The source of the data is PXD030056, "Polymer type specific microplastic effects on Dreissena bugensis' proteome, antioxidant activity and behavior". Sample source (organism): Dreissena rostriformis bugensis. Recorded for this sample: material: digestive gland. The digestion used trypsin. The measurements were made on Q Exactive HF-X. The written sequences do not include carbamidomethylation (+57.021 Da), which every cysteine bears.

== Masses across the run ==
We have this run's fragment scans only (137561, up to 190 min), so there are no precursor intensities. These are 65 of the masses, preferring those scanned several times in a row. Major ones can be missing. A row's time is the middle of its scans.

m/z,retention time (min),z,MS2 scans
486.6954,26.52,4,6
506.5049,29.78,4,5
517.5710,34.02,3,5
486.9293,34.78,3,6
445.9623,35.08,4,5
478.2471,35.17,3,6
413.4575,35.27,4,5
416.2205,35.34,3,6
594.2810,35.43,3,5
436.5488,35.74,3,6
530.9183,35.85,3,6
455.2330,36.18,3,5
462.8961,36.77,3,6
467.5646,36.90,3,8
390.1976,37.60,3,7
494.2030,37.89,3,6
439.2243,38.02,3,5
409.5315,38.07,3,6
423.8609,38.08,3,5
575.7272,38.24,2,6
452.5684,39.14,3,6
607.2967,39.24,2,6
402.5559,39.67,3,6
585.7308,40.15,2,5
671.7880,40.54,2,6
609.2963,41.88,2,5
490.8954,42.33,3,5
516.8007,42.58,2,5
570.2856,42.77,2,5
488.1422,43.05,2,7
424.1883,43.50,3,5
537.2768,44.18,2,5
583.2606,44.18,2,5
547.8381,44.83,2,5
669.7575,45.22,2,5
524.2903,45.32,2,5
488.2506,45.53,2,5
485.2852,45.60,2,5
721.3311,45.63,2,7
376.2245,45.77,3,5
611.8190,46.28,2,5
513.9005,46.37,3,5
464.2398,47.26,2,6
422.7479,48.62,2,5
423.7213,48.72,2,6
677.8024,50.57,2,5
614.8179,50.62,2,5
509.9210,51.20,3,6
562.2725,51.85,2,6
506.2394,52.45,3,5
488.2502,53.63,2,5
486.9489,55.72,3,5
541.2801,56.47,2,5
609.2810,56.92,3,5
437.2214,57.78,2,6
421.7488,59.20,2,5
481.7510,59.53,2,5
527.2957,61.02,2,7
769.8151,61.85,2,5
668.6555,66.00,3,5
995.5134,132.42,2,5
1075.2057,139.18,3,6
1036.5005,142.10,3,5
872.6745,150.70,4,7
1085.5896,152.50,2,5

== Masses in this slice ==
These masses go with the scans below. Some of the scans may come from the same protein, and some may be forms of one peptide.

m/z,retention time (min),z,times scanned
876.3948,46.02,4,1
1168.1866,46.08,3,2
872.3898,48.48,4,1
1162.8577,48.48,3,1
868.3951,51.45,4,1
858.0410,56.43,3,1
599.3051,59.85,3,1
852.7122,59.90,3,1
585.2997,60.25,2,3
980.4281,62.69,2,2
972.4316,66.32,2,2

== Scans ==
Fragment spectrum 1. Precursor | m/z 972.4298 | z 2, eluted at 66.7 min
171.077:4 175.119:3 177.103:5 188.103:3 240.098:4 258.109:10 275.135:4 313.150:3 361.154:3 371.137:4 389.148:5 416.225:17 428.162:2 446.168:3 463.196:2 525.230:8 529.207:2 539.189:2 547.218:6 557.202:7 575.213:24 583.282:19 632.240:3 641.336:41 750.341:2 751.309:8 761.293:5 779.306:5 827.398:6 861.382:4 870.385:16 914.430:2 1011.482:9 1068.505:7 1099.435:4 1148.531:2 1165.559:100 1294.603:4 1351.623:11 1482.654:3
Match: GFP(ox)GSMGEPGPSGEPGAP(ox)GAR
Estimated confidence: 65%
Runners-up: GFPGSM(ox)GEPGPSGEPGAP(ox)GAR [5%]; something else [30%]
Protein: Fibrillar collagen NC1 domain-containing protein (DPMN_080192, A0A9D3YQE2, Dreissena polymorpha), if the peptide is right
Fragment ions (best match):
y13: 1165.559
y7: 641.336
int(P(ox)GSMGE): 575.213
y13++: 583.282
y4: 416.225
y19++: 870.385
y15: 1351.623
int(P(ox)GS): 258.109
y11: 1011.482
a8: 751.309
int(PGPSGE): 525.230
y12: 1068.505
y9: 827.398
b8: 779.306
b8-H2O: 761.293
int(P(ox)GSM): 389.148
a2: 177.103
int(P(ox)G): 171.077
y14: 1294.603
int(P(ox)GS-H2O): 240.098
y19-H2O++: 861.382
y1: 175.119
y16: 1482.654
int(P(ox)GSMG): 446.168
int(AP(ox)GA): 313.150
y13-NH3: 1148.531
y10: 914.430

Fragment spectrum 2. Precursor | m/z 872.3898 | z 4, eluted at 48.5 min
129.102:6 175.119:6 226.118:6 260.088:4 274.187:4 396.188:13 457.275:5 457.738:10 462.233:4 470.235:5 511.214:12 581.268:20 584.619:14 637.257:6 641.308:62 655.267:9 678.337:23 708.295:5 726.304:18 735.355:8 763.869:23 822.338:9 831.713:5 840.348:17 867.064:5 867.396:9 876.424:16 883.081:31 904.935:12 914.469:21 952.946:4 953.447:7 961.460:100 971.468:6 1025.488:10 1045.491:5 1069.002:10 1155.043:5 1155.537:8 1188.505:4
Match: DGSP(ox)GPQGQPGPSGDSGAP(ox)GPQGNPGRP(ox)GVQGETGER
Estimated confidence: 35%
Runners-up: something else [65%]
Protein: Fibrillar collagen NC1 domain-containing protein (DPMN_080192, A0A9D3YQE2, Dreissena polymorpha), if the peptide is right
Fragment ions:
y19++: 961.460
y19+++: 641.308
y28+++: 883.081
y13++: 678.337
y15++: 763.869
int(P(ox)GPQGQ): 581.268
b9: 840.348
y17++: 876.424
y17+++: 584.619
int(P(ox)GPQ): 396.188
y18++: 904.935
int(PGPSGD): 511.214
y21++: 1025.488
y22++: 1069.002
b7: 655.267
b9-H2O: 822.338
y14++: 735.355
y19-NH3++ isotope: 953.447
b7-H2O: 637.257
int(PQ): 226.118
y1: 175.119
y26+++: 831.713
y10: 1045.491
y19-NH3++: 952.946
b3: 260.088
y4: 462.233

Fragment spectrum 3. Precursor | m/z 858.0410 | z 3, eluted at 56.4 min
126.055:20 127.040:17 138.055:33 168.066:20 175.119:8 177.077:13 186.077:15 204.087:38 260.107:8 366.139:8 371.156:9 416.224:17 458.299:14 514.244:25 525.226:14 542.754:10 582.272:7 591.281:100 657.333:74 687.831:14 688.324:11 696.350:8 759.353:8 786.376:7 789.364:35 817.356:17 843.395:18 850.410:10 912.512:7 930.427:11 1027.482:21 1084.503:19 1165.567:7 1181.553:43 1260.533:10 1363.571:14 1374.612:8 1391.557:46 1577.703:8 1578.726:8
Match: GNP(ox)GDRGFP(ox)GSMGEPGPSGEP(ox)GAP(ox)GAR
Estimated confidence: 25%
Runners-up: GNP(ox)GDRGFPGSM(ox)GEPGPSGEP(ox)GAP(ox)GAR [15%]; something else [60%]
Protein: Fibrillar collagen NC1 domain-containing protein (DPMN_080192, A0A9D3YQE2, Dreissena polymorpha), if the peptide is right
Fragment ions (best match):
y13++: 591.281
y7: 657.333
b14: 1391.557
y13: 1181.553
a8: 789.364
y11++: 514.244
y11: 1027.482
y12: 1084.503
y9: 843.395
b8: 817.356
y4: 416.224
a14: 1363.571
y10: 930.427
y12++: 542.754
int(PSGE): 371.156
y1: 175.119
y13-H2O++: 582.272
y8: 786.376

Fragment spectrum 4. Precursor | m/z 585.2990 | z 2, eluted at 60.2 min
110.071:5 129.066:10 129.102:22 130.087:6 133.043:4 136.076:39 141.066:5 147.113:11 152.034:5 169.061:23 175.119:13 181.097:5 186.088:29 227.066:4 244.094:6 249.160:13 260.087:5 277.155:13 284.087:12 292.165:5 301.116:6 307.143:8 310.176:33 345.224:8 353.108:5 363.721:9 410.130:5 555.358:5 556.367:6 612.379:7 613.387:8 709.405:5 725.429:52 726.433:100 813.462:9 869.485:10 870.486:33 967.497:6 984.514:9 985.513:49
Match: GQDGSP(ox)GPLGLR
Estimated confidence: 90%
Runners-up: none in contention
Protein: Fibrillar collagen NC1 domain-containing protein (DPMN_080192, A0A9D3YQE2, Dreissena polymorpha)
Fragment ions:
y7: 725.429
b2: 186.088
b2-NH3: 169.061
y1: 175.119
b3-NH3: 284.087
y9: 869.485
y10: 984.514
y3: 345.224
y6: 612.379
b3: 301.116
y10-NH3: 967.497
int(DGS): 260.087
y5: 555.358

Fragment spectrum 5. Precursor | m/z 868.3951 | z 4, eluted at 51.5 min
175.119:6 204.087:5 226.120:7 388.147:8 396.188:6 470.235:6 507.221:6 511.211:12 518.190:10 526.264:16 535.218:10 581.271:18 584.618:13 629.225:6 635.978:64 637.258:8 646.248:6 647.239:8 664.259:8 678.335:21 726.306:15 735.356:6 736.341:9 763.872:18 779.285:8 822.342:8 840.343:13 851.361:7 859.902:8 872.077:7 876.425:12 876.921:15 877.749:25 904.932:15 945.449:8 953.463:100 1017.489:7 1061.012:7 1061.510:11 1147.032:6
Match: DGSP(ox)GPQGQPGPSGDSGAPGPQGNP(ox)GRPGVQGETGER
Estimated confidence: 20%
Runners-up: DGSP(ox)GPQGQPGPSGDSGAPGPQGNPGRP(ox)GVQGETGER [20%]; something else [60%]
Protein: Fibrillar collagen NC1 domain-containing protein (DPMN_080192, A0A9D3YQE2, Dreissena polymorpha), if the peptide is right
Fragment ions (best match):
y19++: 953.463
y19+++: 635.978
y28+++: 877.749
y13++: 678.335
int(P(ox)GPQGQ): 581.271
y15++: 763.872
y18++: 904.932
y17++ isotope: 876.921
b9: 840.343
y17+++: 584.618
int(PGPSGD): 511.211
y17++: 876.425
y22++ isotope: 1061.510
b9-H2O: 822.342
b7-H2O: 637.258
y22++: 1061.012
y21++: 1017.489
int(PQ): 226.120
y1: 175.119
y14++: 735.356
y24++: 1147.032
int(P(ox)GPQ): 396.188

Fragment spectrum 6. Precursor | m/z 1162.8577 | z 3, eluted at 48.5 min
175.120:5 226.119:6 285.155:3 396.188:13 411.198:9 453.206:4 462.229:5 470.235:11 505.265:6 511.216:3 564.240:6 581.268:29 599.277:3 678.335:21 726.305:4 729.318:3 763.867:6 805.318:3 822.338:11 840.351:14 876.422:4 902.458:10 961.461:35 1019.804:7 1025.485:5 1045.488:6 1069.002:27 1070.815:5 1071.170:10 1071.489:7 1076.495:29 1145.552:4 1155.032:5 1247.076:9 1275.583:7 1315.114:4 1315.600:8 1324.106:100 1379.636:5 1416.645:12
Match: DGSP(ox)GPQGQPGPSGDSGAP(ox)GPQGNPGRP(ox)GVQGETGER
Estimated confidence: 30%
Runners-up: something else [70%]
Protein: Fibrillar collagen NC1 domain-containing protein (DPMN_080192, A0A9D3YQE2, Dreissena polymorpha), if the peptide is right
Fragment ions:
y28++: 1324.106
y19++: 961.461
y34+++: 1076.495
int(P(ox)GPQGQ): 581.268
y22++: 1069.002
y13++: 678.335
b9: 840.351
int(P(ox)GPQ): 396.188
y30++: 1416.645
b9-H2O: 822.338
y26++: 1247.076
int(PQGQ): 411.198
y28-NH3++: 1315.600
y27++: 1275.583
y10: 1045.488
y15++: 763.867
int(PQ): 226.119
y24++: 1155.032
y1: 175.120
y21++: 1025.485
y4: 462.229
y17++: 876.422
int(P(ox)GPQG): 453.206
int(PGPSGD): 511.216
int(GVQ): 285.155

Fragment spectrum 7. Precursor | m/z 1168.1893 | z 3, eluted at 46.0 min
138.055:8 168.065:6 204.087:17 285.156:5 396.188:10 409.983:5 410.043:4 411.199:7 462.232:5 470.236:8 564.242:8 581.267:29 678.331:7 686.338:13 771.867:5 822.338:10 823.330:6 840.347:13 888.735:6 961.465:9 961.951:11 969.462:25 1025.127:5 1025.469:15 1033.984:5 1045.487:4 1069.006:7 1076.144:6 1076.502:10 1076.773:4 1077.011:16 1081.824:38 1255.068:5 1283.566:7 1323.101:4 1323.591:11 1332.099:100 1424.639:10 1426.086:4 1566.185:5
Match: DGSP(ox)GPQGQPGPSGDSGAP(ox)GPQGNP(ox)GRP(ox)GVQGETGER
Estimated confidence: 35%
Runners-up: something else [65%]
Protein: Fibrillar collagen NC1 domain-containing protein (DPMN_080192, A0A9D3YQE2, Dreissena polymorpha), if the peptide is right
Fragment ions:
y28++: 1332.099
y34+++: 1081.824
int(P(ox)GPQGQ): 581.267
y19++: 969.462
y22++: 1077.011
y13++: 686.338
b9: 840.347
y28-NH3++: 1323.591
y30++: 1424.639
b9-H2O: 822.338
int(P(ox)GPQ): 396.188
y27++: 1283.566
int(PQGQ): 411.199
b9-NH3: 823.330
y26++: 1255.068
y15++: 771.867
int(GVQ): 285.156
y4: 462.232
y10: 1045.487
y28-H2O++: 1323.101

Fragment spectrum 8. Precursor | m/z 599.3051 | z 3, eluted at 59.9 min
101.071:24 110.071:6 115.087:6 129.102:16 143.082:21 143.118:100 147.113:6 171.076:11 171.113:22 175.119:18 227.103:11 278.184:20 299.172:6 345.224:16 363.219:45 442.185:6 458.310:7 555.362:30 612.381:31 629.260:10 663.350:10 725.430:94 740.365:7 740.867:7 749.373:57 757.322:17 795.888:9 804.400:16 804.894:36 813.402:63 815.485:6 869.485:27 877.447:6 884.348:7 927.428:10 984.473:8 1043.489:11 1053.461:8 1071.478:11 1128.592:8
Relative to scan 4, the neutral mass is about 626.31 Da heavier. The peaks in common include that scan's y1, y3, y5, y6, y7 and y9. Shifted by that mass: scan 4's b3 to 927.428 (b9 here).
Match: GIQGDRGQDGSP(ox)GPLGLR
Estimated confidence: 90%
Runners-up: none in contention
Protein: Fibrillar collagen NC1 domain-containing protein (DPMN_080192, A0A9D3YQE2, Dreissena polymorpha)
Fragment ions:
a2: 143.118
y7: 725.430
y16++: 813.402
y15++: 749.373
y7++: 363.219
y16-NH3++: 804.894
y6: 612.381
y5: 555.362
y9: 869.485
imm(Q): 101.071
b2: 171.113
int(P(ox)G-CO): 143.082
y5++: 278.184
y1: 175.119
y16-H2O++: 804.400
y3: 345.224
b11: 1071.478
a11: 1043.489
int(P(ox)G): 171.076
b9: 927.428
y13++: 663.350
y15-NH3++: 740.867
y15-H2O++: 740.365
y4: 458.310
b3: 299.172

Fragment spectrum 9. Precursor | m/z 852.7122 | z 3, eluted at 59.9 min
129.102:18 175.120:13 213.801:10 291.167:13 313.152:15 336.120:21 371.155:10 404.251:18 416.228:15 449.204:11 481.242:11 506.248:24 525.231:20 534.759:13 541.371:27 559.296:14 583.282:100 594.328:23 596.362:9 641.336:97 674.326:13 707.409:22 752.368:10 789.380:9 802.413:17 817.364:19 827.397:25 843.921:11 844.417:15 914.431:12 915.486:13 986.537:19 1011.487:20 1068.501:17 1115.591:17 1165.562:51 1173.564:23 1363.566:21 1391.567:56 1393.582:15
Match: GNP(ox)GDRGFP(ox)GSMGEPGPSGEPGAP(ox)GAR
Estimated confidence: 25%
Runners-up: GNP(ox)GDRGFPGSM(ox)GEPGPSGEPGAP(ox)GAR [10%]; something else [65%]
Protein: Fibrillar collagen NC1 domain-containing protein (DPMN_080192, A0A9D3YQE2, Dreissena polymorpha), if the peptide is right
Fragment ions (best match):
y13++: 583.282
y7: 641.336
b14: 1391.567
y13: 1165.562
y9: 827.397
y11++: 506.248
a14: 1363.566
int(PGPSGE): 525.231
y11: 1011.487
b8: 817.364
y12: 1068.501
y4: 416.228
int(AP(ox)GA): 313.152
y12++: 534.759
y1: 175.120
y10: 914.431
y10-NH3++: 449.204
int(PSGE): 371.155
y8-H2O: 752.368

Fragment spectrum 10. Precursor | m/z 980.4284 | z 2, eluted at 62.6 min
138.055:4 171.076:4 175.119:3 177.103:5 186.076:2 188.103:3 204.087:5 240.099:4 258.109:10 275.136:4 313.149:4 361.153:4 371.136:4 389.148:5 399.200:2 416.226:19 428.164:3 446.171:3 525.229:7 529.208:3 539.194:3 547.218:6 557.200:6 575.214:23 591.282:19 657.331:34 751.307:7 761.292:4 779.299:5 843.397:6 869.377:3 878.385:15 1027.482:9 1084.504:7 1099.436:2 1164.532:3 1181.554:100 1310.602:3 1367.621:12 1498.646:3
Match: GFP(ox)GSMGEPGPSGEP(ox)GAP(ox)GAR
Estimated confidence: 65%
Runners-up: GFPGSM(ox)GEPGPSGEP(ox)GAP(ox)GAR [10%]; something else [25%]
Protein: Fibrillar collagen NC1 domain-containing protein (DPMN_080192, A0A9D3YQE2, Dreissena polymorpha), if the peptide is right
Fragment ions (best match):
y13: 1181.554
y7: 657.331
int(P(ox)GSMGE): 575.214
y13++: 591.282
y4: 416.226
y19++: 878.385
y15: 1367.621
int(P(ox)GS): 258.109
y11: 1027.482
y12: 1084.504
a8: 751.307
int(PGPSGE): 525.229
y9: 843.397
a2: 177.103
int(P(ox)GSM): 389.148
b8: 779.299
int(P(ox)GS-H2O): 240.099
b8-H2O: 761.292
int(AP(ox)GA): 313.149
int(P(ox)G): 171.076
y1: 175.119
y13-NH3: 1164.532
y14: 1310.602
y19-H2O++: 869.377
int(P(ox)GSMG): 446.171
y4-NH3: 399.200

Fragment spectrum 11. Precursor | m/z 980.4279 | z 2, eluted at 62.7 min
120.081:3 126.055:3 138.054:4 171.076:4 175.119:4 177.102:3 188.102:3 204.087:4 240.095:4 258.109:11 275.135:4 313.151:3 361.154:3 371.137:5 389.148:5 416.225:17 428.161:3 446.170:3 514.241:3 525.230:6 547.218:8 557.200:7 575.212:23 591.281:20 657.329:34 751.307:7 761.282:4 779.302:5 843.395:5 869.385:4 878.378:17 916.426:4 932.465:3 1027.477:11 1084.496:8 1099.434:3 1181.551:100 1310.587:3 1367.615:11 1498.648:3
Match: GFP(ox)GSMGEPGPSGEP(ox)GAP(ox)GAR
Estimated confidence: 65%
Runners-up: GFPGSM(ox)GEPGPSGEP(ox)GAP(ox)GAR [5%]; something else [30%]
Protein: Fibrillar collagen NC1 domain-containing protein (DPMN_080192, A0A9D3YQE2, Dreissena polymorpha), if the peptide is right
Fragment ions (best match):
y13: 1181.551
y7: 657.329
int(P(ox)GSMGE): 575.212
y13++: 591.281
y19++: 878.378
y4: 416.225
y15: 1367.615
int(P(ox)GS): 258.109
y11: 1027.477
y12: 1084.496
a8: 751.307
int(PGPSGE): 525.230
int(P(ox)GSM): 389.148
y9: 843.395
b8: 779.302
int(P(ox)G): 171.076
b8-H2O: 761.282
int(P(ox)GS-H2O): 240.095
y19-H2O++: 869.385
y1: 175.119
a2: 177.102
b12-H2O: 1099.434
int(AP(ox)GA): 313.151
y16: 1498.648
y14: 1310.587
imm(F): 120.081
y11++: 514.241
int(P(ox)GSMG): 446.170

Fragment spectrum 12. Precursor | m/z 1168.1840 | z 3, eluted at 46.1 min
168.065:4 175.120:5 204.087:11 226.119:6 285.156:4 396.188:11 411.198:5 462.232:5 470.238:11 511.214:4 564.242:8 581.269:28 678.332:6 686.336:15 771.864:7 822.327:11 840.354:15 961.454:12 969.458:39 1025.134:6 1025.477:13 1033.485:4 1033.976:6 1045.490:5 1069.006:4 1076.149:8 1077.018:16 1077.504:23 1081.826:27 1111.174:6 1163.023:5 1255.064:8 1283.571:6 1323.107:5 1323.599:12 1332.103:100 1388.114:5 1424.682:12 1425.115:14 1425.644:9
Match: DGSP(ox)GPQGQPGPSGDSGAP(ox)GPQGNP(ox)GRP(ox)GVQGETGER
Estimated confidence: 35%
Runners-up: something else [65%]
Protein: Fibrillar collagen NC1 domain-containing protein (DPMN_080192, A0A9D3YQE2, Dreissena polymorpha), if the peptide is right
Fragment ions:
y28++: 1332.103
y19++: 969.458
int(P(ox)GPQGQ): 581.269
y34+++: 1081.826
b9: 840.354
y13++: 686.336
y28-NH3++: 1323.599
int(P(ox)GPQ): 396.188
b9-H2O: 822.327
y26++: 1255.064
y15++: 771.864
y27++: 1283.571
int(PQ): 226.119
y1: 175.120
int(PQGQ): 411.198
y28-H2O++: 1323.107
y4: 462.232
y24++: 1163.023
y10: 1045.490
int(PGPSGD): 511.214
y21++: 1033.485
int(GVQ): 285.156

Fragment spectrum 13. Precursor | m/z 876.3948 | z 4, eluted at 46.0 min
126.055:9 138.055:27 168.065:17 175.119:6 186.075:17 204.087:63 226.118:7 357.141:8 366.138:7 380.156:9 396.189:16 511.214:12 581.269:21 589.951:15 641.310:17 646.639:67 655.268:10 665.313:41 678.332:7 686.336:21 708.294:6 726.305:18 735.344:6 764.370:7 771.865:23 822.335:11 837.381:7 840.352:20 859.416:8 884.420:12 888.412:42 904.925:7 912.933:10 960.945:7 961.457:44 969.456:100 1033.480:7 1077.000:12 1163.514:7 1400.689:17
Match: DGSP(ox)GPQGQPGPSGDSGAP(ox)GPQGNP(ox)GRP(ox)GVQGETGER
Estimated confidence: 35%
Runners-up: DGSPGP(ox)QGQPGPSGDSGAP(ox)GPQGNP(ox)GRP(ox)GVQGETGER [5%]; something else [60%]
Protein: Fibrillar collagen NC1 domain-containing protein (DPMN_080192, A0A9D3YQE2, Dreissena polymorpha), if the peptide is right
Fragment ions (best match):
y19++: 969.456
y19+++: 646.639
y28+++: 888.412
y15++: 771.865
y13++: 686.336
int(P(ox)GPQGQ): 581.269
b9: 840.352
int(P(ox)GPQ): 396.189
y17+++: 589.951
y22++: 1077.000
int(PGPSGD): 511.214
y17++: 884.420
b9-H2O: 822.335
y18++: 912.933
b7: 655.268
int(PSGD): 357.141
y19-NH3++: 960.945
int(PQ): 226.118
y21++: 1033.480
y1: 175.119

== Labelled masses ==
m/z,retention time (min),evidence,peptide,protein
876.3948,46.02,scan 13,DGSP(ox)GPQGQPGPSGDSGAP(ox)GPQGNP(ox)GRP(ox)GVQGETGER (only a guess),"Fibrillar collagen NC1 domain-containing protein (A0A9D3YQE2), if the peptide is right"
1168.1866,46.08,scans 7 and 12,DGSP(ox)GPQGQPGPSGDSGAP(ox)GPQGNP(ox)GRP(ox)GVQGETGER (only a guess),"Fibrillar collagen NC1 domain-containing protein (A0A9D3YQE2), if the peptide is right"
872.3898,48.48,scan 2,DGSP(ox)GPQGQPGPSGDSGAP(ox)GPQGNPGRP(ox)GVQGETGER (only a guess),"Fibrillar collagen NC1 domain-containing protein (A0A9D3YQE2), if the peptide is right"
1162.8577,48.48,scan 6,DGSP(ox)GPQGQPGPSGDSGAP(ox)GPQGNPGRP(ox)GVQGETGER (only a guess),"Fibrillar collagen NC1 domain-containing protein (A0A9D3YQE2), if the peptide is right"
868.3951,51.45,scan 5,DGSP(ox)GPQGQPGPSGDSGAPGPQGNP(ox)GRPGVQGETGER (only a guess),"Fibrillar collagen NC1 domain-containing protein (A0A9D3YQE2), if the peptide is right"
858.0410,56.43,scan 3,GNP(ox)GDRGFP(ox)GSMGEPGPSGEP(ox)GAP(ox)GAR (only a guess),"Fibrillar collagen NC1 domain-containing protein (A0A9D3YQE2), if the peptide is right"
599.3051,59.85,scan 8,GIQGDRGQDGSP(ox)GPLGLR,Fibrillar collagen NC1 domain-containing protein (A0A9D3YQE2)
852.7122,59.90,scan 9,GNP(ox)GDRGFP(ox)GSMGEPGPSGEPGAP(ox)GAR (only a guess),"Fibrillar collagen NC1 domain-containing protein (A0A9D3YQE2), if the peptide is right"
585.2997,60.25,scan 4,GQDGSP(ox)GPLGLR,Fibrillar collagen NC1 domain-containing protein (A0A9D3YQE2)
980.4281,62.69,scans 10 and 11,GFP(ox)GSMGEPGPSGEP(ox)GAP(ox)GAR (uncertain),"Fibrillar collagen NC1 domain-containing protein (A0A9D3YQE2), if the peptide is right"
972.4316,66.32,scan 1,GFP(ox)GSMGEPGPSGEPGAP(ox)GAR (uncertain),"Fibrillar collagen NC1 domain-containing protein (A0A9D3YQE2), if the peptide is right"

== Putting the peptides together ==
- Scans 4 and 8: 2 peptides of Fibrillar collagen NC1 domain-containing protein (DPMN_080192, A0A9D3YQE2, Dreissena polymorpha). These scans cover residues 186-203 of its 1374 residues. Scans 1, 2, 3, 5, 6, 7, 9, 10, 11, 12 and 13 may belong here too.